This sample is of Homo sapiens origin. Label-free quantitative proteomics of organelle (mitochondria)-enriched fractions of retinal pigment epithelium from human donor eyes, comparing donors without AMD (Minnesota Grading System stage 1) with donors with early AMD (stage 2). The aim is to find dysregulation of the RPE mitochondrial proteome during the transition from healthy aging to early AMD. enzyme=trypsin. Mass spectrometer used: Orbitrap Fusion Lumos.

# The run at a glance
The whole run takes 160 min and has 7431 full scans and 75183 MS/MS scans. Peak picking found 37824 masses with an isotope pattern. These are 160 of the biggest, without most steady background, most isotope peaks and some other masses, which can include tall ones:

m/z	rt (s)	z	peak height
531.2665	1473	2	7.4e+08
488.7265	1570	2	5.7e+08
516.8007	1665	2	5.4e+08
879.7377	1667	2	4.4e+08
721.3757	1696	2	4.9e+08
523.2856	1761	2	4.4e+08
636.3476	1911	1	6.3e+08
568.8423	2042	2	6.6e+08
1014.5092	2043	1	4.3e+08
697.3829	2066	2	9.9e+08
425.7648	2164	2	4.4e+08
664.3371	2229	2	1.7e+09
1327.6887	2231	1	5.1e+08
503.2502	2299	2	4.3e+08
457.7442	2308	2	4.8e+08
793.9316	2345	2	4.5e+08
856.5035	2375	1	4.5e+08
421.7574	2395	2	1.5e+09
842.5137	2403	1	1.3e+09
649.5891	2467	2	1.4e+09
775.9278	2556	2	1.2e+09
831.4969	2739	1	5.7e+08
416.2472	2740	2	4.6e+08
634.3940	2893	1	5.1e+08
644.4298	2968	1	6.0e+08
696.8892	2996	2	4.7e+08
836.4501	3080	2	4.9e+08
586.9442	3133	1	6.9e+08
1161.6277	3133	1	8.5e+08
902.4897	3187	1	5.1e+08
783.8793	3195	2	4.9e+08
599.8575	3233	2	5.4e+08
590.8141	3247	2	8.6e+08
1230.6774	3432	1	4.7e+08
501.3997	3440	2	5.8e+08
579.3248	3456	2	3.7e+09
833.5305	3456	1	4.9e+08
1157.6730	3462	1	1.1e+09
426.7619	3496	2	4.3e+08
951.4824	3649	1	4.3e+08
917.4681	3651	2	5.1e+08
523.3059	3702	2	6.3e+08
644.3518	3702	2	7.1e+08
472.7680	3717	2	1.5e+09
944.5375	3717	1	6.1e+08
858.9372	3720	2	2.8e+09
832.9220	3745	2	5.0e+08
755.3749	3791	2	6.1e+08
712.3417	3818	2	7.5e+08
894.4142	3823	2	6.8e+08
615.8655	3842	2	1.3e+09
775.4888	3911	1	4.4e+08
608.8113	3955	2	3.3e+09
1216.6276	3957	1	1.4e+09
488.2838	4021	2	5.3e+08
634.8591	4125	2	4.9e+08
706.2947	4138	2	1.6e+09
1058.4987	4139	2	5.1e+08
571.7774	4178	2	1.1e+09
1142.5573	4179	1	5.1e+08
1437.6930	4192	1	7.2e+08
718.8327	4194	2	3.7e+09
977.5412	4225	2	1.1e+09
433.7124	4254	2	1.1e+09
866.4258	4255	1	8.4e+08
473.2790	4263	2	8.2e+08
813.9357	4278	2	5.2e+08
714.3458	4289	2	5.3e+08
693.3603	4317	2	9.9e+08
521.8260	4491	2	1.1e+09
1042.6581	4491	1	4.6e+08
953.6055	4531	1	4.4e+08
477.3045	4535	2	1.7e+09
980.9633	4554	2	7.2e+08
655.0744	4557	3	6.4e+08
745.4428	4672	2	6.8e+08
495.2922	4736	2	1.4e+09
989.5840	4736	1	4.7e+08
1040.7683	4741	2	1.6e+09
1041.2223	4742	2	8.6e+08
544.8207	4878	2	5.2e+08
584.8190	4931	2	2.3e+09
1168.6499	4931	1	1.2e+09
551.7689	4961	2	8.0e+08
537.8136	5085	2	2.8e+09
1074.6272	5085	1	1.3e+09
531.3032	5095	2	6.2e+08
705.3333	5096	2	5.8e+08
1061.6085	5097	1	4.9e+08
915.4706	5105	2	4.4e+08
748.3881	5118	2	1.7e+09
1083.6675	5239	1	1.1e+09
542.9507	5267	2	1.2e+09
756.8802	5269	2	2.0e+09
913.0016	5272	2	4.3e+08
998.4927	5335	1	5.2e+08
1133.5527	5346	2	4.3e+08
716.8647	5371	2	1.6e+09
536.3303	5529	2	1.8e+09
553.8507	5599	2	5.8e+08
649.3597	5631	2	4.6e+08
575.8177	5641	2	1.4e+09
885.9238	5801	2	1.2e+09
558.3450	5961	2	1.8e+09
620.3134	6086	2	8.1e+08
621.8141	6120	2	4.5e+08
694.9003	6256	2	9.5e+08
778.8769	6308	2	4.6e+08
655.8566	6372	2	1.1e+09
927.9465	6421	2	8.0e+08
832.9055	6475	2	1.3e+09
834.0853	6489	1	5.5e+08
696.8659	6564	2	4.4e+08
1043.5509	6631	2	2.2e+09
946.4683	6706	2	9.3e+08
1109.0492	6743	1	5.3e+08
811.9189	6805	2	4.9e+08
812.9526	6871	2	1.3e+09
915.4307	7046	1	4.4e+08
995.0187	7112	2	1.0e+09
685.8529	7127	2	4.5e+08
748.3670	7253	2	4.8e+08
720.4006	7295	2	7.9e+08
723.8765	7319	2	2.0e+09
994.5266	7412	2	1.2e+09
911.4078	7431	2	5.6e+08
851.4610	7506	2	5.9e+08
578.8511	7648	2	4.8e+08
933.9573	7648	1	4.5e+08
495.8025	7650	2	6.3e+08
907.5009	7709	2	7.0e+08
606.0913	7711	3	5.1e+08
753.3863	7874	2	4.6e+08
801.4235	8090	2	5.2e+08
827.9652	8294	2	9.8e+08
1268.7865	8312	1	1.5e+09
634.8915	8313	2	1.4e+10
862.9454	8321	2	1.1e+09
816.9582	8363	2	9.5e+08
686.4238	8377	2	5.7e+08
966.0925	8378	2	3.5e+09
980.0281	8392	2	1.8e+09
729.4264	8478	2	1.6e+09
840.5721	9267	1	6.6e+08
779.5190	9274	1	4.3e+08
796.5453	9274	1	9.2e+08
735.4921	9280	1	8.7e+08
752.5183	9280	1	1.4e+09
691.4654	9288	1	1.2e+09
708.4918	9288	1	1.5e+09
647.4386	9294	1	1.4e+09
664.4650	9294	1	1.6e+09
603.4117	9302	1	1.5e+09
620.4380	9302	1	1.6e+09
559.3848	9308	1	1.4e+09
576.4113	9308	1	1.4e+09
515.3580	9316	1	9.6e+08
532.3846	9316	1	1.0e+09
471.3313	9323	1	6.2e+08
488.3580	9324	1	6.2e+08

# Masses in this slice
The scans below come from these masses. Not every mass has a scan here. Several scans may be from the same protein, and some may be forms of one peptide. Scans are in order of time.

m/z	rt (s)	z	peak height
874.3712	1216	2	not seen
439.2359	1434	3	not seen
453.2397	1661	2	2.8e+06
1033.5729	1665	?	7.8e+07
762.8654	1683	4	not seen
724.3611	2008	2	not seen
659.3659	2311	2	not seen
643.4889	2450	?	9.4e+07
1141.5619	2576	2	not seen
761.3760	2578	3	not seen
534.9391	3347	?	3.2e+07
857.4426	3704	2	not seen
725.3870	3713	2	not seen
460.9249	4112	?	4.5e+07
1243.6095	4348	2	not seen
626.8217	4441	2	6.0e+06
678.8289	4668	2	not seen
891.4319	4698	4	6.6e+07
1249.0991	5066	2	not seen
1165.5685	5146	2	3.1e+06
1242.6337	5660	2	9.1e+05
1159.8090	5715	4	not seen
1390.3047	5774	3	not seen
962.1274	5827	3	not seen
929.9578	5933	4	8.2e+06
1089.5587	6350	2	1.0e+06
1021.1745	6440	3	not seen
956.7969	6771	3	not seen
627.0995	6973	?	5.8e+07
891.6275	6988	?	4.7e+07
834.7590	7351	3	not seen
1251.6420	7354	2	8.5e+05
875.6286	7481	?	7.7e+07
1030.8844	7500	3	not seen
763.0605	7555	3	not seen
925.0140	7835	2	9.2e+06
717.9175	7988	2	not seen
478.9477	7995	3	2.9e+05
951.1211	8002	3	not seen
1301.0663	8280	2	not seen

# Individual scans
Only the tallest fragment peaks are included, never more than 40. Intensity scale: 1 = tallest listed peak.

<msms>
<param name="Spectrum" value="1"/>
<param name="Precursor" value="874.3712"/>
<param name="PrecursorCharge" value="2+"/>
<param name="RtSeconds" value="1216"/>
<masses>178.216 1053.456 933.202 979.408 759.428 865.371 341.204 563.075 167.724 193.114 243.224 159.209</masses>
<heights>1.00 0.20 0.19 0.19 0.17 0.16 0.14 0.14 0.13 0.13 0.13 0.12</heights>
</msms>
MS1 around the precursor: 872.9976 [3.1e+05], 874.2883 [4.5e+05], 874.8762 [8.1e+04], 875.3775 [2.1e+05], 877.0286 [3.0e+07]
Matched peaks:
  1053.456 b9
  865.371 precursor-H2O(2+)
Possible sequences: {"SEMHREPADTTEGC(+57.02)K": 0.60}
Protein: Capping protein-inhibiting regulator of actin dynamics (CRACD, Q6ZU35), if the peptide is right

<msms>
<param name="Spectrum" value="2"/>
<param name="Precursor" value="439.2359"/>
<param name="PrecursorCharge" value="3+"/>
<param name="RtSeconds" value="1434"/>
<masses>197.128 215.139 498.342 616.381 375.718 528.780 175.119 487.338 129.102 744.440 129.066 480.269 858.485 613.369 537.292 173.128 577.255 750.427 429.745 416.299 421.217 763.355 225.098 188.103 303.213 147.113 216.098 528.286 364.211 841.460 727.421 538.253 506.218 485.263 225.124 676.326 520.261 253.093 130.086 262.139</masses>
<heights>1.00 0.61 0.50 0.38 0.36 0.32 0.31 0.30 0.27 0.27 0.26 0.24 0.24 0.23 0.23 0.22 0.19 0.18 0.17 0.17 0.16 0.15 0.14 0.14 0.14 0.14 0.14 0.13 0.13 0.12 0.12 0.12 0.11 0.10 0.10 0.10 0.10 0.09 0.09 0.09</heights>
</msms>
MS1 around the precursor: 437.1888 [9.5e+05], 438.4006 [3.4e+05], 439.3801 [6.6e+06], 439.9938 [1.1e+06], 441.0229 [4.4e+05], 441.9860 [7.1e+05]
Matched peaks:
  175.119 y1
  303.213 y2
  416.299 y3
  487.338 y4
  616.381 y5
  744.440 y6
  858.485 y7
  429.745 y7(2+)
  480.269 y8(2+)
  537.292 y9(2+)
  364.211 y6-NH3(2+)
  841.460 y7-NH3
  528.286 y9-H2O(2+)
  528.780 y9-NH3(2+)
  225.124 b2-H2O
  215.139 a2
  188.103 internal NT-CO
  216.098 internal NT
Possible sequences: {"EINTNQEALKR": 0.99}
Protein: V-type proton ATPase 116 kDa subunit a 1 (ATP6V0A1, Q93050)

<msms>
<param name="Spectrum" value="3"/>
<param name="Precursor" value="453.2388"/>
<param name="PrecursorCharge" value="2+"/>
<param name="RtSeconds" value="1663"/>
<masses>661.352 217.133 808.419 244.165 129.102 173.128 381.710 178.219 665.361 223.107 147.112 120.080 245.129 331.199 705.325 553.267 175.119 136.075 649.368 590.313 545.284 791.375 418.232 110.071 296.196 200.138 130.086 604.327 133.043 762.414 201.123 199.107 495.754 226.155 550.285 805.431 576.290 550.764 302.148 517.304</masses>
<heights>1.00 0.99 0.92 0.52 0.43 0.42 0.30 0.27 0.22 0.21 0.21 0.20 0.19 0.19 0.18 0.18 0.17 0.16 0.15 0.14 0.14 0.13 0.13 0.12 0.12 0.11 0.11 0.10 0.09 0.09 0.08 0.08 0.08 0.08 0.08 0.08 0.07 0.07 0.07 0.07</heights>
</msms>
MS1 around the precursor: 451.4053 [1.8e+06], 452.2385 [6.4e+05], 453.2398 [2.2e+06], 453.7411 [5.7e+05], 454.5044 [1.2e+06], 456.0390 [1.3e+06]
Matched peaks:
  147.112 y1
  244.165 y2
  331.199 y3
  418.232 y4
  517.304 y5
  604.327 y6
  661.352 y7
  808.419 y8
  245.129 b2
  302.148 b3
  129.102 y1-H2O
  130.086 y1-NH3
  226.155 y2-H2O
  217.133 a2
  120.080 imm(F)
Possible sequences: {"PFGSVSSPK": 0.99}
Protein: PDZ and LIM domain protein 5 (PDLIM5, Q96HC4)

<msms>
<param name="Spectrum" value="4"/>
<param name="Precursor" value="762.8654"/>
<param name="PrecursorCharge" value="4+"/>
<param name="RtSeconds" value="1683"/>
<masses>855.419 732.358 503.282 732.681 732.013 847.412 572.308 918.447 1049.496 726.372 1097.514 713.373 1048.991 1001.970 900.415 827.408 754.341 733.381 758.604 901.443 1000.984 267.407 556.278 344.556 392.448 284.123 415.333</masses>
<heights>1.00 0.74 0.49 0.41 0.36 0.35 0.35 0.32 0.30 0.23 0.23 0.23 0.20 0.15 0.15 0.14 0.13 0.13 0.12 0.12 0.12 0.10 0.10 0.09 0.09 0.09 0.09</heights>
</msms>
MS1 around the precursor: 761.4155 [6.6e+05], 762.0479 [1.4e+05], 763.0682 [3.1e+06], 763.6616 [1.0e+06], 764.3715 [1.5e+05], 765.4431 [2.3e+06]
Matched peaks:
  847.412 y7
  918.447 y8
  732.358 y14(2+)
  900.415 y18(2+)
  1048.991 y21(2+)
  1097.514 y22(2+)
  732.013 y22(3+)
  572.308 b6
  726.372 b8
  855.419 b9
  1001.970 b22(2+)
  827.408 y16-H2O(2+)
  758.604 precursor-NH3(4+)
  284.123 internal PGE
  1049.496 y21(2+) iso1
Possible sequences: {"KGASDLPGEPPAEGAAHTASSAQADC(+57.02)TARPK": 0.90}
Protein: Beta/gamma crystallin domain-containing protein 1 (CRYBG1, Q9Y4K1)

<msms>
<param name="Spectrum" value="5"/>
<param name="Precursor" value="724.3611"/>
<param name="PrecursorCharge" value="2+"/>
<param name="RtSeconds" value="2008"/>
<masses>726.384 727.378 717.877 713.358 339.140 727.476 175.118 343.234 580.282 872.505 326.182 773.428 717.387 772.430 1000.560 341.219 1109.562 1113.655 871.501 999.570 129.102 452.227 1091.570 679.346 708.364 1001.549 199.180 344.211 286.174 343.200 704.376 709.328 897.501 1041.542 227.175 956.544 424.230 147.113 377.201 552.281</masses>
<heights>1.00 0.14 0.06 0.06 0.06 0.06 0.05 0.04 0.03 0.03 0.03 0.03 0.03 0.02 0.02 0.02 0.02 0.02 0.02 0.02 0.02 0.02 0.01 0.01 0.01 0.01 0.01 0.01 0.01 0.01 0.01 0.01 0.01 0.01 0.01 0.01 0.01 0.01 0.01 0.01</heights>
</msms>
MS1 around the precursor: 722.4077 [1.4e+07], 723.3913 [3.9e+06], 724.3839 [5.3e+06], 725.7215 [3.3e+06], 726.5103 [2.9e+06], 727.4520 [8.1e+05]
Matched peaks: -
Possible sequences: no confident match

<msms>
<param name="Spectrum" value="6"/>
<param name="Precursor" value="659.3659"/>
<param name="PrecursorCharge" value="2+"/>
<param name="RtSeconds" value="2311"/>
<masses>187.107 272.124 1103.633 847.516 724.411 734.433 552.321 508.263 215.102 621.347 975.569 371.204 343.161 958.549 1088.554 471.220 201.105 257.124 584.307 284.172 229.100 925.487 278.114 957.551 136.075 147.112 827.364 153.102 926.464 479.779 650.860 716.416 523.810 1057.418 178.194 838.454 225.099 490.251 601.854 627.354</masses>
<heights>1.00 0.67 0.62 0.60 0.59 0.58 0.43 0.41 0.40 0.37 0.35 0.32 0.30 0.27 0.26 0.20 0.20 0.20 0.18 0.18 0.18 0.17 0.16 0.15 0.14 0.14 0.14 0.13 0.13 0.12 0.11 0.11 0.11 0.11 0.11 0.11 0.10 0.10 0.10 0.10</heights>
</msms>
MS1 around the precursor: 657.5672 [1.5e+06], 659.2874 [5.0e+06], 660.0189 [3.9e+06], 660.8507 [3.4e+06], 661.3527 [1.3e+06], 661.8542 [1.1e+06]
Matched peaks:
  147.112 y1
  284.172 y2
  371.204 y3
  508.263 y4
  621.347 y5
  734.433 y6
  847.516 y7
  975.569 y8
  523.810 y9(2+)
  1103.633 y10
  552.321 y10(2+)
  601.854 y11(2+)
  215.102 b2
  272.124 b3
  343.161 b4
  471.220 b5
  584.307 b6
  490.251 y4-H2O
  716.416 y6-H2O
  958.549 y8-NH3
  479.779 y8-NH3(2+)
  187.107 a2
  650.860 precursor-NH3(2+)
  225.099 internal HS
  257.124 internal GAQ
Possible sequences: {"DVGAQILLHSHK": 0.99}
Protein: Cytosolic non-specific dipeptidase (CNDP2, Q96KP4)

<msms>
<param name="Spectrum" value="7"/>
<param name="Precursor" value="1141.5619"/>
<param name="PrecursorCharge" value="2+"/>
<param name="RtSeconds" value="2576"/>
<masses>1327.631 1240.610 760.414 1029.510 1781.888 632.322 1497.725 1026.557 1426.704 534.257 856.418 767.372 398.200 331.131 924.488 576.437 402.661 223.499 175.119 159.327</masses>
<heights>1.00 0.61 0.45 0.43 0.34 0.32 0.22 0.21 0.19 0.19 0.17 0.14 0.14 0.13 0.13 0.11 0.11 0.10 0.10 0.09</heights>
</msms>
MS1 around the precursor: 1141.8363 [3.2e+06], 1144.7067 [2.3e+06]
Matched peaks:
  175.119 y1
  632.322 y5
  760.414 y6
  1029.510 y9
  1240.610 y11
  1327.631 y12
  1426.704 y13
  1497.725 y14
  1781.888 y18
  856.418 b11
  767.372 b10-H2O
  398.200 internal VSPN
Possible sequences: {"AGEGSVGGGLAVSPNPGDKPMTQR": 0.90}
Protein: Membrane protein FAM174A (FAM174A, Q8TBP5)

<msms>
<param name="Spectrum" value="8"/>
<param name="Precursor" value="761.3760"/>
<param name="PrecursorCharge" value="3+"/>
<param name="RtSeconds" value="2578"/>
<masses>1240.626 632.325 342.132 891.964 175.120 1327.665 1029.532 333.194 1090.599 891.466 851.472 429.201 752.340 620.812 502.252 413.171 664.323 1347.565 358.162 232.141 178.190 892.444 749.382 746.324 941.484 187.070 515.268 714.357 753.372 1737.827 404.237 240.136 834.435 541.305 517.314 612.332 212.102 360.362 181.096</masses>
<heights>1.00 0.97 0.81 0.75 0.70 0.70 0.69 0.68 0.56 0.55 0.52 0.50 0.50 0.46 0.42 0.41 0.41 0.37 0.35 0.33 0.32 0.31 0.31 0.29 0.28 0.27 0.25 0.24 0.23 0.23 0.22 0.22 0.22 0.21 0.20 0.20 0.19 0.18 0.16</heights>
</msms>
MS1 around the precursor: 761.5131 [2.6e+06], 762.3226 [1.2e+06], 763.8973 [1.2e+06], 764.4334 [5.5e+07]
The same neutral mass as scan 7, at another charge and at about the same time. Shared peaks include that scan's y1, y5, y9 and y11.
Matched peaks:
  175.120 y1
  404.237 y3
  632.325 y5
  1029.532 y9
  515.268 y9(2+)
  1240.626 y11
  620.812 y11(2+)
  1327.665 y12
  664.323 y12(2+)
  749.382 y14(2+)
  834.435 y16(2+)
  891.466 y18(2+)
  891.964 y18(2+) iso1
Possible sequences: {"AGEGSVGGGLAVSPNPGDKPMTQR": 0.90}
Protein: Membrane protein FAM174A (FAM174A, Q8TBP5)

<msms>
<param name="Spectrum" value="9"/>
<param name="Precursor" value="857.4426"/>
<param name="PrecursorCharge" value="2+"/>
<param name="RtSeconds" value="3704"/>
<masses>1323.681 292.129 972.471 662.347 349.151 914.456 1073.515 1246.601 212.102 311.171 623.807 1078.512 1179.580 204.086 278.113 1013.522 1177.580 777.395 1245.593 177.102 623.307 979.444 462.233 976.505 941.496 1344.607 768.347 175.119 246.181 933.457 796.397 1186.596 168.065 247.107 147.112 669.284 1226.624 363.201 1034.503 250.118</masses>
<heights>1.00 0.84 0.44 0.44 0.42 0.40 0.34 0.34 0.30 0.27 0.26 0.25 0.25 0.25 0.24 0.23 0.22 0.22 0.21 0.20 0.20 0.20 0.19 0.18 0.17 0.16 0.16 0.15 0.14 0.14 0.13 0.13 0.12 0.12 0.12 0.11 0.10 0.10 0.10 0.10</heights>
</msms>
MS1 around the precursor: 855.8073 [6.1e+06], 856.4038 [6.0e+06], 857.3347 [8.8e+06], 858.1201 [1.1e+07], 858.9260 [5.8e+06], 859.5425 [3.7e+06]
Matched peaks:
  147.112 y1
  246.181 y2
  777.395 y7
  914.456 y8
  1013.522 y9
  1226.624 y11
  1323.681 y12
  662.347 y12(2+)
  292.129 b3
  311.171 internal VPN
Possible sequences: {"SGFVPNVVHSSEEVVK": 0.99}
Protein: Ras-related protein Rab-39B (RAB39B, Q96DA2)

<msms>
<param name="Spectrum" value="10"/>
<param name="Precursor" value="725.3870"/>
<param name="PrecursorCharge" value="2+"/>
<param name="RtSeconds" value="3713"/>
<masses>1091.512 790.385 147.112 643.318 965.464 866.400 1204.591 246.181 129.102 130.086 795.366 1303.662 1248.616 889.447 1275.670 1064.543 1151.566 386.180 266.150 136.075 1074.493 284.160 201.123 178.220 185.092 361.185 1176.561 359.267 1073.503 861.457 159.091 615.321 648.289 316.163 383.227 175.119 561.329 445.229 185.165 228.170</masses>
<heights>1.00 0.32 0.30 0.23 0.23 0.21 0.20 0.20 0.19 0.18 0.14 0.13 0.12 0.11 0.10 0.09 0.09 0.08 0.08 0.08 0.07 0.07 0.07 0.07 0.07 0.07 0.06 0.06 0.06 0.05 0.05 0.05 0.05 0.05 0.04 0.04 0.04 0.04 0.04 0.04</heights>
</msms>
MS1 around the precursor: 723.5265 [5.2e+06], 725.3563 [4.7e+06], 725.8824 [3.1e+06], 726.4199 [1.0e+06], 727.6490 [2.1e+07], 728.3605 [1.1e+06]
Matched peaks:
  147.112 y1
  246.181 y2
  359.267 y3
  561.329 y5
  386.180 b3
  643.318 b6
  790.385 b7
  889.447 b8
  445.229 b8(2+)
  1091.512 b10
  1204.591 b11
  1303.662 b12
  129.102 y1-H2O
  130.086 y1-NH3
  228.170 y2-H2O
  1275.670 y12-H2O
  1073.503 b10-H2O
  1074.493 b10-NH3
  615.321 a6
  861.457 a8
Possible sequences: {"RNDTGVFVSDIVK": 0.99}
Protein: Multiple PDZ domain protein (MPDZ, O75970)

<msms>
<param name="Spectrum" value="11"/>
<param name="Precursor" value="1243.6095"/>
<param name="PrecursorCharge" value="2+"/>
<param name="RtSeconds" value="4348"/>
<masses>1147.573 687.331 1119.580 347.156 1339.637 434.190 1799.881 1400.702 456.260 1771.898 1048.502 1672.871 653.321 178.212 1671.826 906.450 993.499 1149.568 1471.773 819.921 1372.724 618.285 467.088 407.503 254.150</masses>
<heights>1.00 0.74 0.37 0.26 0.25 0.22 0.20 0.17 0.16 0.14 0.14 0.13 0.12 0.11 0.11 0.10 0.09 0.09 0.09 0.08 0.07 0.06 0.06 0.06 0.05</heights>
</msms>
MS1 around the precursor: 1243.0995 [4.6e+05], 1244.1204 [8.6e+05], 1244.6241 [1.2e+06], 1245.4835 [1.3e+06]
Matched peaks:
  347.156 y4
  434.190 y5
  687.331 y8
  1339.637 y15
  456.260 b4
  1048.502 b10
  1147.573 b11
  1400.702 b14
  1471.773 b15
  1671.826 b17
  1799.881 b18
  1119.580 a11
  1372.724 a14
  1771.898 a18
  254.150 internal VPG
Possible sequences: {"RIADYEAASAVPGVAAEQPGVSPSGS": 0.90}
Protein: Mitochondrial import inner membrane translocase subunit Tim10 B (TIMM10B, Q9Y5J6)

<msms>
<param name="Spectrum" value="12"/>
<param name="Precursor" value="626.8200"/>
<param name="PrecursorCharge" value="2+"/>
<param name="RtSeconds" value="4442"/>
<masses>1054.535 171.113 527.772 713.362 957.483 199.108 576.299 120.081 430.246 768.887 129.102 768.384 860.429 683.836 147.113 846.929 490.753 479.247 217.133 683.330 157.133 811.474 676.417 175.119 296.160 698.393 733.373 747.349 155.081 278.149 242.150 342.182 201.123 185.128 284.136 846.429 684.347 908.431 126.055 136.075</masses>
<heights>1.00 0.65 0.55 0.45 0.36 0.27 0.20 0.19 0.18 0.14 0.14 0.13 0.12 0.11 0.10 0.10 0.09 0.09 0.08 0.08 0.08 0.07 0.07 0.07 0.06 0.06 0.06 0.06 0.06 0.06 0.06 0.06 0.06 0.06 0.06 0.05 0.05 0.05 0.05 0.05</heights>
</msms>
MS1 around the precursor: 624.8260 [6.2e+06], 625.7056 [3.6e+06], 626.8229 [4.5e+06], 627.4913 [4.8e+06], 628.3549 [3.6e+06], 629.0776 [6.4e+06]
Matched peaks:
  147.113 y1
  430.246 y3
  713.362 y6
  860.429 y7
  957.483 y8
  479.247 y8(2+)
  1054.535 y9
  527.772 y9(2+)
  576.299 y10(2+)
  199.108 b2
  296.160 b3
  129.102 y1-H2O
  278.149 b3-H2O
  171.113 a2
  155.081 internal PG
  342.182 internal PPF
  120.081 imm(F)
Possible sequences: {"TPPPFPGEPWK": 0.99}
Protein: Heat shock protein beta-8 (HSPB8, Q9UJY1)

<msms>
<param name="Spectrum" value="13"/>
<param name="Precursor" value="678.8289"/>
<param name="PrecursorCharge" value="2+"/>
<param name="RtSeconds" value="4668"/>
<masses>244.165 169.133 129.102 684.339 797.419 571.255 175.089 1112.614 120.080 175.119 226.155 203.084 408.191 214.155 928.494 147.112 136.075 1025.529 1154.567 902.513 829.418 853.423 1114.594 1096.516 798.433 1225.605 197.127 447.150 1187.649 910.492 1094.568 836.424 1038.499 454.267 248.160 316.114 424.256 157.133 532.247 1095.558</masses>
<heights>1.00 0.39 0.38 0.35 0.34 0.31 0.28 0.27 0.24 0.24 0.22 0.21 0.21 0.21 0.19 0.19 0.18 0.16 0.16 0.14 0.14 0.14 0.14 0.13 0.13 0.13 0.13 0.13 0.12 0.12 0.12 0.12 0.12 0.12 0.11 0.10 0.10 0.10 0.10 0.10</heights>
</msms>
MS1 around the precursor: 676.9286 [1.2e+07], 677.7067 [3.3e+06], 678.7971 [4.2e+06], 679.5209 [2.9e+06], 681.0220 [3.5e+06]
Matched peaks:
  147.112 y1
  248.160 y2
  408.191 y3
  571.255 y4
  684.339 y5
  797.419 y6
  910.492 y7
  1025.529 y8
  1154.567 y9
  1225.605 y10
  203.084 b2
  447.150 b4
  129.102 y1-H2O
  175.089 a2
  316.114 internal AED
  136.075 imm(Y)
Possible sequences: {"MAEDLILYC(+57.02)TK": 0.99}
Protein: Argininosuccinate lyase (ASL, P04424)

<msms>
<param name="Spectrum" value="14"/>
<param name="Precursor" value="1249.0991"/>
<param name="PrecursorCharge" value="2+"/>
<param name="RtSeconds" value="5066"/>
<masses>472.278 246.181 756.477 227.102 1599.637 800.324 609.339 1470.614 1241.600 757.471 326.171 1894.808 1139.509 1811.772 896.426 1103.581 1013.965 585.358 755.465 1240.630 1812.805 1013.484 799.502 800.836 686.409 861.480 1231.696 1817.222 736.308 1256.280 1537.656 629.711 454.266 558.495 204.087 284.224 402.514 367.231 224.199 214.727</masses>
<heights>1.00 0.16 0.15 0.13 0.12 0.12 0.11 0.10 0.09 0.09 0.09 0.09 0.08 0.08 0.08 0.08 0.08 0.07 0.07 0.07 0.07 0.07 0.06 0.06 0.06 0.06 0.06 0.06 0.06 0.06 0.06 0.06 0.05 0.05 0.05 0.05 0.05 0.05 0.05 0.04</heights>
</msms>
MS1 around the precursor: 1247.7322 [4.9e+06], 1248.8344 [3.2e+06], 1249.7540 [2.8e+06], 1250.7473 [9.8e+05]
Matched peaks:
  246.181 y2
  585.358 y5
  686.409 y6
  799.502 y7
  472.278 b5
  609.339 b6
  896.426 b9
  1139.509 b11
  1470.614 b14
  1599.637 b15
  800.324 b15(2+)
  1811.772 b17
  1013.484 b19(2+)
  454.266 b5-H2O
  1894.808 b18-H2O
  227.102 internal PE
  326.171 internal PEV
Possible sequences: {"ALSSLHGDDQDSEDEVLTIPEVK": 0.99}
Protein: Cation-independent mannose-6-phosphate receptor (IGF2R, P11717)

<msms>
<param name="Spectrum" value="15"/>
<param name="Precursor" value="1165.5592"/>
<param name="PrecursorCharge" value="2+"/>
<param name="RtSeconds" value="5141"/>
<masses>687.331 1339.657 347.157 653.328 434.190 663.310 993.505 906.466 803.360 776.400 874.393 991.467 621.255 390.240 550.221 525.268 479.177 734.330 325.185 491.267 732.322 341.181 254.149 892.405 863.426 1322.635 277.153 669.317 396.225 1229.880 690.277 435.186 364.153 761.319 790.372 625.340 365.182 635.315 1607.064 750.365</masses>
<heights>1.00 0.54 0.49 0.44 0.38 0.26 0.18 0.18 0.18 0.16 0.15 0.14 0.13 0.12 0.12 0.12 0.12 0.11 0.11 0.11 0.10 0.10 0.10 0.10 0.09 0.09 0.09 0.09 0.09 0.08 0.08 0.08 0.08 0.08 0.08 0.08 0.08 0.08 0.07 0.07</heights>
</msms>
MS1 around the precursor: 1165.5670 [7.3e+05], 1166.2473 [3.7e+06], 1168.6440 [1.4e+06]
Compared with scan 11, this peptide measures about 156.10 Da lighter. The peaks in common include that scan's y4, y5, y8 and y15. Shifted by that mass: that scan's b10 to 892.405 (b9 here), b11 to 991.467 (b10 here).
Matched peaks:
  347.157 y4
  434.190 y5
  687.331 y8
  1339.657 y15
  663.310 b6
  734.330 b7
  892.405 b9
  991.467 b10
  669.317 y8-H2O
  1322.635 y15-NH3
  803.360 b8-H2O
  874.393 b9-H2O
  254.149 internal VPG
  325.185 internal AVPG
  341.181 internal PGVS
  364.153 internal YEA
  396.225 internal PGVAA
  435.186 internal YEAA
  479.177 internal ADYE
  525.268 internal PGVAAE
Possible sequences: {"IADYEAASAVPGVAAEQPGVSPSGS": 0.90}
Protein: Mitochondrial import inner membrane translocase subunit Tim10 B (TIMM10B, Q9Y5J6)

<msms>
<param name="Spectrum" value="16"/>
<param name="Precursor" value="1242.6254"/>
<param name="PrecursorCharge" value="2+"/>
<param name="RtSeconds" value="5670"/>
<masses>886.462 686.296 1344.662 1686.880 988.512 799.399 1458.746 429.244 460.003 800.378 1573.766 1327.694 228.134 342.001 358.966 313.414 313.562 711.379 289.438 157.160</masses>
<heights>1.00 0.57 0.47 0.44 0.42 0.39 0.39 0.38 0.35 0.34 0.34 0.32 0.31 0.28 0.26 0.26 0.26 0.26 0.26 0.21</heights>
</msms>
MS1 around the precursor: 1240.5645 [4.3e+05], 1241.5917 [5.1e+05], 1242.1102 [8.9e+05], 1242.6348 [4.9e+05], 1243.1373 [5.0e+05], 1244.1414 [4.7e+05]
Matched peaks:
  886.462 y8
  1344.662 y12
  228.134 b2
  686.296 b6
  799.399 b7
  429.244 y4-H2O
Possible sequences: {"VQEEAEILDIQTQTPLNDQATK": 0.60}
Protein: A-kinase anchor protein 5 (AKAP5, P24588), if the peptide is right

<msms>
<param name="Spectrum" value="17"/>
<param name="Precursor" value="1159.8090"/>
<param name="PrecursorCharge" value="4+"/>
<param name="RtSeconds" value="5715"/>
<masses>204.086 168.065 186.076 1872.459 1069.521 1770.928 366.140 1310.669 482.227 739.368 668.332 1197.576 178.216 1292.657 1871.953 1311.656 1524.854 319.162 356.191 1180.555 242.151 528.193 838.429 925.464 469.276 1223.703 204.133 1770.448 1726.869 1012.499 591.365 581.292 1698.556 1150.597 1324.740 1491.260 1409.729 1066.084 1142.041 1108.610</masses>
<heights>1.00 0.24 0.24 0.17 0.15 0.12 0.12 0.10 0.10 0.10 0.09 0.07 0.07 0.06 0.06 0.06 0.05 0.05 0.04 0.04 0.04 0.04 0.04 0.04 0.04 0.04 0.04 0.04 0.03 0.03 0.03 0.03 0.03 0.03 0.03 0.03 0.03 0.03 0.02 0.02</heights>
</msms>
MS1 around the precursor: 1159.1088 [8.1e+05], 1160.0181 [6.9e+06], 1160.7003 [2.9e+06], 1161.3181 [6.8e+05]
Matched peaks:
  204.133 y2
  319.162 y3
  482.227 y4
  581.292 y5
  668.332 y6
  739.368 y7
  838.429 y8
  925.464 y9
  1012.499 y10
  1069.521 y11
  1197.576 y12
  1310.669 y13
  1409.729 y14
  242.151 b2
  356.191 b3
  469.276 b4
  1223.703 b11
  1324.740 b12
  1524.854 b14
  1180.555 y12-NH3
  1292.657 y13-H2O
  168.065 HexNAc-2H2O oxonium
  186.076 HexNAc-H2O oxonium
  204.086 HexNAc oxonium
  366.140 HexHexNAc oxonium
  528.193 Hex2HexNAc oxonium
  1770.448 Y0(2+)
  1871.953 Y1(2+)
  1872.459 Y1(2+) iso1
Possible sequences: {"IQNILSEKPTVTTVYANN(+1095.40)GSVLQGSSVASVYDGK with an M+1 precursor": 0.90}
Protein: Serum paraoxonase/arylesterase 2 (PON2, Q15165)

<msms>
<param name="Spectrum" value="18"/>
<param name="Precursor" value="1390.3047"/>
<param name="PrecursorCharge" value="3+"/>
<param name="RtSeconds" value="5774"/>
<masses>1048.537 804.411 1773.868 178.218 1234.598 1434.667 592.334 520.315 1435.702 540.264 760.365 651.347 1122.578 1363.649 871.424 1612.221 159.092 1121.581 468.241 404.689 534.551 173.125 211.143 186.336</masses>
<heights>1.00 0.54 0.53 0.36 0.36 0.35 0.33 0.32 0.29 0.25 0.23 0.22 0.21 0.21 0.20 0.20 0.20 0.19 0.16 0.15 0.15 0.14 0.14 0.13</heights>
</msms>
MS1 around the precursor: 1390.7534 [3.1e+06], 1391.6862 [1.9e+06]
Matched peaks:
  592.334 y6
  804.411 y8
  1048.537 y10
  1234.598 y12
  1363.649 y13
  1434.667 y14
  1773.868 y17
  760.365 b8
  211.143 internal PL
  159.092 imm(W)
Possible sequences: {"WSSSAAAVAVQQC(+57.02)HENDSPQLEPLEAEGEPFPDATTTAK": 0.60}
Protein: Beta/gamma crystallin domain-containing protein 1 (CRYBG1, Q9Y4K1), if the peptide is right

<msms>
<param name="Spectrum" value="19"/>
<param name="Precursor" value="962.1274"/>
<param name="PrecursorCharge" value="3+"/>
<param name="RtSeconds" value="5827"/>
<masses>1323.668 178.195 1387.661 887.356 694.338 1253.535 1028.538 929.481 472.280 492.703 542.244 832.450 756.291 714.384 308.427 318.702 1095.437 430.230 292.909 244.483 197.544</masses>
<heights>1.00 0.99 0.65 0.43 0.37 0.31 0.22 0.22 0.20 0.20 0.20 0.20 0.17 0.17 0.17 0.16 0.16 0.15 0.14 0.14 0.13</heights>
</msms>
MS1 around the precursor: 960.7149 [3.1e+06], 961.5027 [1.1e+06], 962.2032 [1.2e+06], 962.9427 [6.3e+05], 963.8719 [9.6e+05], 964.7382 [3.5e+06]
Matched peaks:
  714.384 y7
  929.481 y9
  1028.538 y10
  1387.661 y13
  694.338 y13(2+)
  887.356 b7
  492.703 b8(2+)
  542.244 b9(2+)
  1323.668 y13-CH4SO
  1253.535 b11-H2O
Possible sequences: {"C(+57.02)QTHQTMPVTSILPM(+15.99)DVSQNPLASGR": 0.90}
Protein: Visual pigment-like receptor peropsin (RRH, O14718)

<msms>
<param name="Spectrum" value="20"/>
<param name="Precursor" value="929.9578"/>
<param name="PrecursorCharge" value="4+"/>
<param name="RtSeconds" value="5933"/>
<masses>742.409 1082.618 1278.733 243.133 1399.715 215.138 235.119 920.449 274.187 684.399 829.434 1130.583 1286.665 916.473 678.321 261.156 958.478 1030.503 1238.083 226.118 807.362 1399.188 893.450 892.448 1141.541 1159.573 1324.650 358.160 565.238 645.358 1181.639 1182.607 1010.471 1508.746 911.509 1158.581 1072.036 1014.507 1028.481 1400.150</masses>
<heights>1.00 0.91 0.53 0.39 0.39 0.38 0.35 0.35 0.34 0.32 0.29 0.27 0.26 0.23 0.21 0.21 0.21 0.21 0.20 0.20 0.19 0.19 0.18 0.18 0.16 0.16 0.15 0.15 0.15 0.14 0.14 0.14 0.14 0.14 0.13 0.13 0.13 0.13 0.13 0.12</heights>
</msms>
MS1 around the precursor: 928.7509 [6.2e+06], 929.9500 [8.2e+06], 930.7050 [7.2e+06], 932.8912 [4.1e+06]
Matched peaks:
  261.156 y2
  645.358 y6
  742.409 y7
  829.434 y8
  916.473 y9
  1030.503 y10
  1158.581 y11
  1286.665 y12
  893.450 y17(2+)
  1014.507 y19(2+)
  1072.036 y20(2+)
  1399.188 y26(2+)
  243.133 b2
  358.160 b3
  807.362 b7
  920.449 b8
  1130.583 b10
  1141.541 y11-NH3
  215.138 a2
  892.448 a8
  226.118 internal QP
  235.119 internal PH
Possible sequences: {"IEDSQPHIPLIDDTDLEEDAALKQNSSPPSSLNK": 0.90}
Protein: Plasma membrane calcium-transporting ATPase 2 (ATP2B2, Q01814)
Probable co-eluting peptide: AIPTVNHSGTFSPQAPVPTTVPVVDVR, 3+, precursor 929.50. Ions: y2 274.187, y6 684.399, y10 1082.618, y12 1278.733, b15 1508.746

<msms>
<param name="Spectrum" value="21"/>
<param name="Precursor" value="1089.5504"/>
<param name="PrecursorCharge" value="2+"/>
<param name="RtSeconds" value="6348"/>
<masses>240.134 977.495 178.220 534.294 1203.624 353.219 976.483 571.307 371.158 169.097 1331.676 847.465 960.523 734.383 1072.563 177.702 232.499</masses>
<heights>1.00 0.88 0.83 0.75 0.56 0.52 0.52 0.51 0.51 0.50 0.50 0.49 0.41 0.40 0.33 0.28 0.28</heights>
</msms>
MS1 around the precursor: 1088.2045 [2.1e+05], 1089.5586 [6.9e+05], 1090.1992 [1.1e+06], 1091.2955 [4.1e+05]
Matched peaks:
  534.294 y5
  734.383 b6
  847.465 b7
  960.523 b8
  1203.624 b10
  240.134 internal APA
  353.219 internal PAAL
  371.158 internal PSAD
Possible sequences: {"YIKDDVILNEPSADAPAALY": 0.90}
Protein: Integral membrane protein 2B (ITM2B, Q9Y287)

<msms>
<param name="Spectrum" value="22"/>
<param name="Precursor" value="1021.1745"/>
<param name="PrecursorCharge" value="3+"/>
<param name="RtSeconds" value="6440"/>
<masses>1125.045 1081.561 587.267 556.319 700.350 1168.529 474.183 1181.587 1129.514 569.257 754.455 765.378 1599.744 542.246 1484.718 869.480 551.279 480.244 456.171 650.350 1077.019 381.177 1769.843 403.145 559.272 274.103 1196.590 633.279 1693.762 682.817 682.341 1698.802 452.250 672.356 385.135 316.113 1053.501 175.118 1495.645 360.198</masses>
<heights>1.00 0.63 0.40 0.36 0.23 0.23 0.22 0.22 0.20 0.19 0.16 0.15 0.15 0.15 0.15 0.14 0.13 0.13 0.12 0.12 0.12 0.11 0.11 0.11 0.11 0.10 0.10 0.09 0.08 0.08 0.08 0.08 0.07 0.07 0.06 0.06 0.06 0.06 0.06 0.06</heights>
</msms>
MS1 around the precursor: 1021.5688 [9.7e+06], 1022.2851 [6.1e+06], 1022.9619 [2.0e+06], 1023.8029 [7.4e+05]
Matched peaks:
  175.118 y1
  360.198 y3
  556.319 y5
  754.455 y7
  869.480 y8
  1081.561 y10
  1196.590 y11
  1484.718 y13
  1599.744 y14
  1698.802 y15
  1769.843 y16
  1125.045 y21(2+)
  1181.587 y22(2+)
  274.103 b3
  403.145 b4
  474.183 b5
  587.267 b6
  700.350 b7
  385.135 b4-H2O
  456.171 b5-H2O
  569.257 b6-H2O
  682.341 b7-H2O
  559.272 a6
  672.356 a7
  316.113 internal GEE
  381.177 internal PPDA
  480.244 internal PPDAV
  551.279 internal PPDAVA
Possible sequences: {"SGEEALIIPPDAVAVDC(+57.02)KDPDDVVPVGQR": 0.99}
Protein: Integral membrane protein 2B (ITM2B, Q9Y287)

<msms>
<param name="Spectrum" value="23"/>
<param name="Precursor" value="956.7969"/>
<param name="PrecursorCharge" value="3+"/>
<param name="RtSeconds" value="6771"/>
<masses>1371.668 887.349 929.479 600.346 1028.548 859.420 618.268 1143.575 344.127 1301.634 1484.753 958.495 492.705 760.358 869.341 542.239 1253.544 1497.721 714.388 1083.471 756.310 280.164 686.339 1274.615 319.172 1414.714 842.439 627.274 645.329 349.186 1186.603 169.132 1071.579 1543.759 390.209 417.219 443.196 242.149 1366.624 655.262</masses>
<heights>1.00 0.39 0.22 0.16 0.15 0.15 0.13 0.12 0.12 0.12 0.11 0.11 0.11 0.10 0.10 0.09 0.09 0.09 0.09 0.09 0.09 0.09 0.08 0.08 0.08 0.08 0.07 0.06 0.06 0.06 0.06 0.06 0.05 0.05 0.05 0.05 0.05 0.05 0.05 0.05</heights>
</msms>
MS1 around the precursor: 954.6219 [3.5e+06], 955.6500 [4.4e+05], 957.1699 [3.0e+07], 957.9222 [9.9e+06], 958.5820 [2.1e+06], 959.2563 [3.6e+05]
Against scan 19, this peptide measures about 15.99 Da lighter. Recurring here: that scan's b7, b8(2+), b9(2+), y7, y9 and y10. Moved by the same mass, divided by the ion's charge: that scan's y13 to 1371.668, y13(2+) to 686.339.
Matched peaks:
  319.172 y3
  390.209 y4
  600.346 y6
  714.388 y7
  842.439 y8
  929.479 y9
  1028.548 y10
  1143.575 y11
  1274.615 y12
  1371.668 y13
  686.339 y13(2+)
  1484.753 y14
  655.262 b5
  756.310 b6
  887.349 b7
  492.705 b8(2+)
  1083.471 b9
  542.239 b9(2+)
  1497.721 b13
  349.186 y7-NH3(2+)
  869.341 b7-H2O
  1253.544 b11-H2O
  627.274 b11-H2O(2+)
  1366.624 b12-H2O
  344.127 internal PMD
  443.196 internal PMDV
Possible sequences: {"C(+57.02)QTHQTMPVTSILPMDVSQNPLASGR": 0.99}
Protein: Visual pigment-like receptor peropsin (RRH, O14718)
Probable co-eluting peptide: LQQELDDLVVDLDNQR, 2+, precursor 956.98. Ions: b2 242.149, y3 417.219, y5 645.329, y6 760.358, y7 859.420, y8 958.495, y9 1071.579, y10 1186.603, y11 1301.634, y12 1414.714, y13 1543.759

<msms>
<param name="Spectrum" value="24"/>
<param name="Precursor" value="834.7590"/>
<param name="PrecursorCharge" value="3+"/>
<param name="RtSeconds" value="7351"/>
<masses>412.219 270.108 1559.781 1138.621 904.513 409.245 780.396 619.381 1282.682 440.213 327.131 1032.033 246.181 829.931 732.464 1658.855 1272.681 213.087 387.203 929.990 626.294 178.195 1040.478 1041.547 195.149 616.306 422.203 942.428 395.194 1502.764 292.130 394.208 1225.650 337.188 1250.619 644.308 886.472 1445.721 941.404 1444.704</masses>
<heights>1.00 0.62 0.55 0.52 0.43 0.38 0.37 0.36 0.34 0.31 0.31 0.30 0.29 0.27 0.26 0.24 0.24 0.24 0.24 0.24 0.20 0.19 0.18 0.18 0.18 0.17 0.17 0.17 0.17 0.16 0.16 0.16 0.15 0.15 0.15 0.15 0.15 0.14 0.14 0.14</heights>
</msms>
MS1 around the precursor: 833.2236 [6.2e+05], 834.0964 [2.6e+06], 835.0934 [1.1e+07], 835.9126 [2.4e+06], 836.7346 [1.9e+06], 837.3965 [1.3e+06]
Matched peaks:
  246.181 y2
  409.245 y3
  619.381 y5
  732.464 y6
  904.513 y8
  1138.621 y10
  1225.650 y11
  1282.682 y12
  1502.764 y14
  1559.781 y15
  780.396 y15(2+)
  1658.855 y16
  829.931 y16(2+)
  886.472 y17(2+)
  929.990 y18(2+)
  1032.033 y20(2+)
  270.108 b3
  327.131 b4
  440.213 b5
  644.308 b7
  422.203 b5-H2O
  626.294 b7-H2O
  412.219 a5
  616.306 a7
  213.087 internal PD
  292.130 internal GFS
Possible sequences: {"GPDGLGFSIVGGYGSPHGDLPIYVK": 0.99}
Protein: Multiple PDZ domain protein (MPDZ, O75970)

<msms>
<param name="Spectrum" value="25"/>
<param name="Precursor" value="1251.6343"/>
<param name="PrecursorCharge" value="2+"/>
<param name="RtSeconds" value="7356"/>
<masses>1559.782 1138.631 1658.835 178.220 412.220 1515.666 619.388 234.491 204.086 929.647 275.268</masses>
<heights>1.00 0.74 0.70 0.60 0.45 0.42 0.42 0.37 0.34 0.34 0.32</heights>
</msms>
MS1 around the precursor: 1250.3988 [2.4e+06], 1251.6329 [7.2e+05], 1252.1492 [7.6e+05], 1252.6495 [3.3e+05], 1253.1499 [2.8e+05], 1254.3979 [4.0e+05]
Same neutral mass as scan 24, at another charge and at about the same time. Shared peaks include that scan's y5, y10, y15 and y16.
Matched peaks:
  619.388 y5
  1138.631 y10
  1559.782 y15
  1658.835 y16
Possible sequences: {"GPDGLGFSIVGGYGSPHGDLPIYVK": 0.60}
Protein: Multiple PDZ domain protein (MPDZ, O75970), if the peptide is right

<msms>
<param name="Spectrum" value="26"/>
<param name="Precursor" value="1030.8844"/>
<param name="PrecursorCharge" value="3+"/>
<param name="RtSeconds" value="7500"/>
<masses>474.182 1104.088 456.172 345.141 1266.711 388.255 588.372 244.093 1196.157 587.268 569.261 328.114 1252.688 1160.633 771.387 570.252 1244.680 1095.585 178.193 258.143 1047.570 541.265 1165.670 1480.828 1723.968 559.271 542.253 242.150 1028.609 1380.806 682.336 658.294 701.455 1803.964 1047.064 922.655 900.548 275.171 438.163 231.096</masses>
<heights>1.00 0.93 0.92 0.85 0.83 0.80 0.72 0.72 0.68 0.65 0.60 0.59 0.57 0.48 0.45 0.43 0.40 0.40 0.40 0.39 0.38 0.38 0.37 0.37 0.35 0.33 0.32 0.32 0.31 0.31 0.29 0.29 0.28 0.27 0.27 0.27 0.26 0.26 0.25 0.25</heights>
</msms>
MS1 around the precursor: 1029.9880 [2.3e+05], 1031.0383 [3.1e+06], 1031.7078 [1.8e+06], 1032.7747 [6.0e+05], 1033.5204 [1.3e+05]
Matched peaks:
  275.171 y2
  388.255 y3
  588.372 y5
  701.455 y6
  900.548 y8
  1028.609 y9
  1165.670 y10
  1266.711 y11
  1480.828 y13
  1047.064 y19(2+)
  1104.088 y20(2+)
  1160.633 y21(2+)
  1196.157 y22(2+)
  1252.688 y23(2+)
  231.096 b2
  474.182 b4
  587.268 b5
  771.387 b7
  258.143 y2-NH3
  1095.585 y20-NH3(2+)
  328.114 b3-H2O
  456.172 b4-H2O
  569.261 b5-H2O
  682.336 b6-H2O
  559.271 a5
  242.150 internal QI
  244.093 internal DQ
  345.141 internal TDQ
  1047.570 y19(2+) iso1
Possible sequences: {"ETDQILAINGQALDQTITHQQAISILQK": 0.99}
Protein: Multiple PDZ domain protein (MPDZ, O75970)

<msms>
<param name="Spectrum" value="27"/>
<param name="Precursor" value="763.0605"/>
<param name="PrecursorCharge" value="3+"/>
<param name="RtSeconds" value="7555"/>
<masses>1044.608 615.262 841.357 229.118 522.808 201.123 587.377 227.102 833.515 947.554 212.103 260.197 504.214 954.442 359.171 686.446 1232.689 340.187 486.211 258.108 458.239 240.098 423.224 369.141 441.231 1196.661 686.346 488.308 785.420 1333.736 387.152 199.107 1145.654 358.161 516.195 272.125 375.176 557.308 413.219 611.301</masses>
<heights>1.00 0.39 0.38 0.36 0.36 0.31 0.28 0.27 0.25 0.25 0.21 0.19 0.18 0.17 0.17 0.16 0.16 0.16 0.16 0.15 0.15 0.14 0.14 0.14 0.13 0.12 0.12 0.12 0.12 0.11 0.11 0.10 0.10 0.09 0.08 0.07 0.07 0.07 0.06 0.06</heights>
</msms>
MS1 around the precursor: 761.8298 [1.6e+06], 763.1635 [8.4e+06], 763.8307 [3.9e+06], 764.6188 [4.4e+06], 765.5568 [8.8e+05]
Matched peaks:
  260.197 y2
  488.308 y4
  587.377 y5
  686.446 y6
  833.515 y7
  947.554 y8
  1044.608 y9
  522.808 y9(2+)
  1145.654 y10
  1232.689 y11
  1333.736 y12
  229.118 b2
  358.161 b3
  615.262 b5
  841.357 b7
  954.442 b8
  201.123 a2
  199.107 internal TP
  212.103 internal PN
  227.102 internal EP
  240.098 internal EQ-H2O
  258.108 internal EQ
  340.187 internal PEL
  359.171 internal PNF
  369.141 internal EEQ-H2O
  387.152 internal EEQ
  441.231 internal PELT
  458.239 internal PNFV
  516.195 internal EEQE
  557.308 internal PNFVV
  686.346 internal PNFVVE
Possible sequences: {"VEEQEPELTSTPNFVVEVIK": 0.99}
Protein: Complement component 1 Q subcomponent-binding protein, mitochondrial (C1QBP, Q07021)

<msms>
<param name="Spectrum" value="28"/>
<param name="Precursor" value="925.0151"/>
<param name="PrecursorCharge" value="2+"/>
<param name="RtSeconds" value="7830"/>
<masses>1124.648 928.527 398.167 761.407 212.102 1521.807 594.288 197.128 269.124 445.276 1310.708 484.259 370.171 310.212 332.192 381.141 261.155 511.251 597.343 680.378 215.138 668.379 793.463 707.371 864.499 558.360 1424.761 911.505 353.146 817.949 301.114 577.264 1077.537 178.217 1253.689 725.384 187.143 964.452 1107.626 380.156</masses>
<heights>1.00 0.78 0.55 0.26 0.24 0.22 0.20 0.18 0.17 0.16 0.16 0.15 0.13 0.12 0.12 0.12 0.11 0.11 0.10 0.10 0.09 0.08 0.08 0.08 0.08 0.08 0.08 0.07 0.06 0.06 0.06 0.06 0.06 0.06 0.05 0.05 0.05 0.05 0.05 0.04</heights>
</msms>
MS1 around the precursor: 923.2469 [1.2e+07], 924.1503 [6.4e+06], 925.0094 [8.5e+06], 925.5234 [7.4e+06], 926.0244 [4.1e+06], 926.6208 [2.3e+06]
Matched peaks:
  261.155 y2
  332.192 y3
  445.276 y4
  558.360 y5
  928.527 y8
  1124.648 y10
  1253.689 y11
  1310.708 y12
  1424.761 y13
  1521.807 y14
  761.407 y14(2+)
  817.949 y15(2+)
  215.138 b2
  725.384 b7
  911.505 y8-NH3
  1107.626 y10-NH3
  197.128 b2-H2O
  310.212 b3-H2O
  707.371 b7-H2O
  187.143 a2
  212.102 internal PN
  269.124 internal PNG
  301.114 internal NGE
  398.167 internal PNGE
  484.259 internal PC(+57.02)LL
  594.288 internal PNGEPV
  597.343 internal PC(+57.02)LLL
  668.379 internal PC(+57.02)LLLA
  680.378 internal PVPC(+57.02)LL
Possible sequences: {"LTLPNGEPVPC(+57.02)LLLANK": 0.99}
Protein: Ras-related protein Rab-7L1 (RAB29, O14966)

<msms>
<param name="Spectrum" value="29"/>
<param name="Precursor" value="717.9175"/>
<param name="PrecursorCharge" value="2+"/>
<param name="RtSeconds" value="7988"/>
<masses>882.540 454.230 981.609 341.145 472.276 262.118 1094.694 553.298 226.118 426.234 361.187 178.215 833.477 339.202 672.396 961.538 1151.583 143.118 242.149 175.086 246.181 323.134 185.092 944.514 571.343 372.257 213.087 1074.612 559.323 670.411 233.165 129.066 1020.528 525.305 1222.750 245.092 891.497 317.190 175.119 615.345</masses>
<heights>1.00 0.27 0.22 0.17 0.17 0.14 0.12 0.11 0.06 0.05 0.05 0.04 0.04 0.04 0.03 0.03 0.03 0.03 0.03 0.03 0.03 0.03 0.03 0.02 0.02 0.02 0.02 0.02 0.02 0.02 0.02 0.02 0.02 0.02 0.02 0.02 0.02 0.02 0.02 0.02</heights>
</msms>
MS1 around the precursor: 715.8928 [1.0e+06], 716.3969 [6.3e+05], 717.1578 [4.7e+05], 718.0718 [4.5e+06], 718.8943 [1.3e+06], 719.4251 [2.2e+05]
Matched peaks:
  175.119 y1
  317.190 y3
  559.323 y5
  882.540 y8
  981.609 y9
  1094.694 y10
  1222.750 y11
  213.087 b2
  341.145 b3
  454.230 b4
  553.298 b5
  323.134 b3-H2O
  185.092 a2
  426.234 a4
  525.305 a5
  226.118 internal PQ
  242.149 internal QL
  339.202 internal PQL
Possible sequences: {"DPQLVPILIEAAR": 0.99}
Protein: Sterol-4-alpha-carboxylate 3-dehydrogenase, decarboxylating (NSDHL, Q15738)

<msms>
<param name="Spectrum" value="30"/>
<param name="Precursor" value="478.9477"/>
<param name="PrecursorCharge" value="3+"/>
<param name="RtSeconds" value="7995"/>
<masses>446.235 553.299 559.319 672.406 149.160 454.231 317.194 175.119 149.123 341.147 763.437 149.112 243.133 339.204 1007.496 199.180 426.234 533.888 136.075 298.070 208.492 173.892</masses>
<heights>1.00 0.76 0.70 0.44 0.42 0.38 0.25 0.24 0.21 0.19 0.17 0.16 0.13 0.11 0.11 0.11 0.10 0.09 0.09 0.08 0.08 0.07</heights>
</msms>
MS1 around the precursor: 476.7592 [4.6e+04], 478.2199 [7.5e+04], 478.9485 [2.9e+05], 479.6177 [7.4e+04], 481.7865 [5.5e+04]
The same neutral mass as scan 29, at another charge and at about the same time. Recurring here: that scan's b3, b4, b5, y1, y3 and y5.
Matched peaks:
  175.119 y1
  317.194 y3
  446.235 y4
  559.319 y5
  672.406 y6
  341.147 b3
  454.231 b4
  553.299 b5
  763.437 b7
  426.234 a4
  243.133 internal IE
  339.204 internal PQL
Possible sequences: {"DPQLVPILIEAAR": 0.99}
Protein: Sterol-4-alpha-carboxylate 3-dehydrogenase, decarboxylating (NSDHL, Q15738)

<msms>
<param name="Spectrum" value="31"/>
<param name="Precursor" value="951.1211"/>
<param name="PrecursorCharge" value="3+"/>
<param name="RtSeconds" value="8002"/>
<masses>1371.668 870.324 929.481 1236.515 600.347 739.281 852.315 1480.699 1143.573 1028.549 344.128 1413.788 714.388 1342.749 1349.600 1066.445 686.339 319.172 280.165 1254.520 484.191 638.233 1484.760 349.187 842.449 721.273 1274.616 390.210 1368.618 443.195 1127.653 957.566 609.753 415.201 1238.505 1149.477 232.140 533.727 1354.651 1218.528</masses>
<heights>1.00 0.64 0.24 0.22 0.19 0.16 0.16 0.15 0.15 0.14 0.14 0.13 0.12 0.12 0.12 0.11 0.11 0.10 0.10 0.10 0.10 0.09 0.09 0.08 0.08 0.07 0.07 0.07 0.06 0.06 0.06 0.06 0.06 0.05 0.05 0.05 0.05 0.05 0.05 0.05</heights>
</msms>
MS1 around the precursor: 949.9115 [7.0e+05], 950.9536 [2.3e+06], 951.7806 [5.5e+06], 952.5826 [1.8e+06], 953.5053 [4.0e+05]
Relative to scan 23, the neutral mass is about 17.03 Da lighter. The peaks in common include that scan's y8, y9, y10, y11, y12, y13, y13(2+) and y14. Moved by the same mass, divided by the ion's charge: that scan's b5 to 638.233, b6 to 739.281, b7 to 870.324, b8(2+) to 484.191, b9 to 1066.445.
Matched peaks:
  232.140 y2
  319.172 y3
  390.210 y4
  600.347 y6
  714.388 y7
  842.449 y8
  929.481 y9
  1028.549 y10
  1143.573 y11
  1274.616 y12
  1371.668 y13
  686.339 y13(2+)
  1484.760 y14
  638.233 b5
  739.281 b6
  870.324 b7
  484.191 b8(2+)
  1066.445 b9
  533.727 b9(2+)
  1254.520 b11
  1480.699 b13
  349.187 y7-NH3(2+)
  721.273 b6-H2O
  852.315 b7-H2O
  1149.477 b10-H2O
  1236.515 b11-H2O
  1349.600 b12-H2O
  344.128 internal PMD
  443.195 internal PMDV
Possible sequences: {"C(+39.99)QTHQTMPVTSILPMDVSQNPLASGR": 0.70}
Protein: Visual pigment-like receptor peropsin (RRH, O14718), if the peptide is right

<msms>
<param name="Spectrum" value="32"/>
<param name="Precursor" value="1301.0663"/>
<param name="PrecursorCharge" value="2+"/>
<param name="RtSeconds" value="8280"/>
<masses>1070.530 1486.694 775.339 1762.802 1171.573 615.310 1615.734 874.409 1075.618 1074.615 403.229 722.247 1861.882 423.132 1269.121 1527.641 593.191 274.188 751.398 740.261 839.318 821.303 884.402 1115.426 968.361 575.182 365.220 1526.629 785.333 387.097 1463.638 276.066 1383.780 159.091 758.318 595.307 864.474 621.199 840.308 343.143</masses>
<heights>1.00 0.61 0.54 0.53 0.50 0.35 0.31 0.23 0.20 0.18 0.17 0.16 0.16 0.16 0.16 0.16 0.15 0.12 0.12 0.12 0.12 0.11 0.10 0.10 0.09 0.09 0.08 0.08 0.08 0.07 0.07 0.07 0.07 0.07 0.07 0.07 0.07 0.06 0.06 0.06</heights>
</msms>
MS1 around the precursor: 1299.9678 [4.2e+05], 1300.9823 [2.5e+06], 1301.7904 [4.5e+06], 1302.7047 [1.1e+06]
Matched peaks:
  274.188 y2
  403.229 y3
  615.310 y5
  775.339 y6
  874.409 y7
  1070.530 y9
  1171.573 y10
  1486.694 y12
  1615.734 y13
  1762.802 y14
  1861.882 y15
  593.191 b5
  740.261 b6
  839.318 b7
  1115.426 b9
  758.318 y6-NH3
  575.182 b5-H2O
  722.247 b6-H2O
  821.303 b7-H2O
  276.066 internal C(+57.02)D
  423.132 internal C(+57.02)DF
  159.091 imm(W)
Possible sequences: {"TSEC(+57.02)DFVFEWETPVVC(+57.02)PDEVR": 0.99}
Protein: Cation-independent mannose-6-phosphate receptor (IGF2R, P11717)

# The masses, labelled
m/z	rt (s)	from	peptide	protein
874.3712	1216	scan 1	SEMHREPADTTEGC(+57.02)K (uncertain)	CRACD, if the peptide is right
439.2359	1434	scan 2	EINTNQEALKR	ATP6V0A1
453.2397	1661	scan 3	PFGSVSSPK	PDLIM5
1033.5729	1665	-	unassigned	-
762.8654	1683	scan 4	KGASDLPGEPPAEGAAHTASSAQADC(+57.02)TARPK	CRYBG1
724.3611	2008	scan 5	unassigned	-
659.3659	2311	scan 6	DVGAQILLHSHK	CNDP2
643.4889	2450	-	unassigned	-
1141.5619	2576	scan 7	AGEGSVGGGLAVSPNPGDKPMTQR	FAM174A
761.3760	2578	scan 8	AGEGSVGGGLAVSPNPGDKPMTQR	FAM174A
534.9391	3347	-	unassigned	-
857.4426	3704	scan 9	SGFVPNVVHSSEEVVK	RAB39B
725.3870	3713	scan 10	RNDTGVFVSDIVK	MPDZ
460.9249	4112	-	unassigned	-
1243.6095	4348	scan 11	RIADYEAASAVPGVAAEQPGVSPSGS	TIMM10B
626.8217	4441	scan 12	TPPPFPGEPWK	HSPB8
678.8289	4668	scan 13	MAEDLILYC(+57.02)TK	ASL
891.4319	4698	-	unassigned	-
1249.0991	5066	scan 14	ALSSLHGDDQDSEDEVLTIPEVK	IGF2R
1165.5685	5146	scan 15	IADYEAASAVPGVAAEQPGVSPSGS	TIMM10B
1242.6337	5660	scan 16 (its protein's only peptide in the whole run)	VQEEAEILDIQTQTPLNDQATK (uncertain)	AKAP5, if the peptide is right (rests on one peptide)
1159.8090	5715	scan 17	IQNILSEKPTVTTVYANN(+1095.40)GSVLQGSSVASVYDGK with an M+1 precursor	PON2
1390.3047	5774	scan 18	WSSSAAAVAVQQC(+57.02)HENDSPQLEPLEAEGEPFPDATTTAK (uncertain)	CRYBG1, if the peptide is right
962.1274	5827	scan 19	C(+57.02)QTHQTMPVTSILPM(+15.99)DVSQNPLASGR	RRH
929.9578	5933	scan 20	IEDSQPHIPLIDDTDLEEDAALKQNSSPPSSLNK	ATP2B2
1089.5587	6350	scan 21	YIKDDVILNEPSADAPAALY	ITM2B
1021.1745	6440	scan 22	SGEEALIIPPDAVAVDC(+57.02)KDPDDVVPVGQR	ITM2B
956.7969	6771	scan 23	C(+57.02)QTHQTMPVTSILPMDVSQNPLASGR	RRH
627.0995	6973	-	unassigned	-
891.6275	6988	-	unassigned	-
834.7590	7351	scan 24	GPDGLGFSIVGGYGSPHGDLPIYVK	MPDZ
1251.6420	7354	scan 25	GPDGLGFSIVGGYGSPHGDLPIYVK (uncertain)	MPDZ, if the peptide is right
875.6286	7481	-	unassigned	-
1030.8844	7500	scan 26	ETDQILAINGQALDQTITHQQAISILQK	MPDZ
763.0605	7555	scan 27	VEEQEPELTSTPNFVVEVIK	C1QBP
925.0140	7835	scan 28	LTLPNGEPVPC(+57.02)LLLANK	RAB29
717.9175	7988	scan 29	DPQLVPILIEAAR	NSDHL
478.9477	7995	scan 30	DPQLVPILIEAAR	NSDHL
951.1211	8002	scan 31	C(+39.99)QTHQTMPVTSILPMDVSQNPLASGR (uncertain)	RRH, if the peptide is right
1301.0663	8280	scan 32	TSEC(+57.02)DFVFEWETPVVC(+57.02)PDEVR	IGF2R

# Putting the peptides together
- Scans 10, 24 and 26: 3 peptides of Multiple PDZ domain protein (MPDZ, O75970). These scans cover residues 184-211, 1744-1756 and 1993-2017 of its 2070 residues. Scan 25 may belong here too.
- Scans 11 and 15: 2 peptides of Mitochondrial import inner membrane translocase subunit Tim10 B (TIMM10B, Q9Y5J6). These scans cover residues 78-103 of its 103 residues.
- Scans 14 and 32: 2 peptides of Cation-independent mannose-6-phosphate receptor (IGF2R, P11717). These scans cover residues 1780-1800 and 2398-2420 of its 2491 residues.
- Scans 21 and 22: 2 peptides of Integral membrane protein 2B (ITM2B, Q9Y287). These scans cover residues 22-50 and 93-112 of its 266 residues.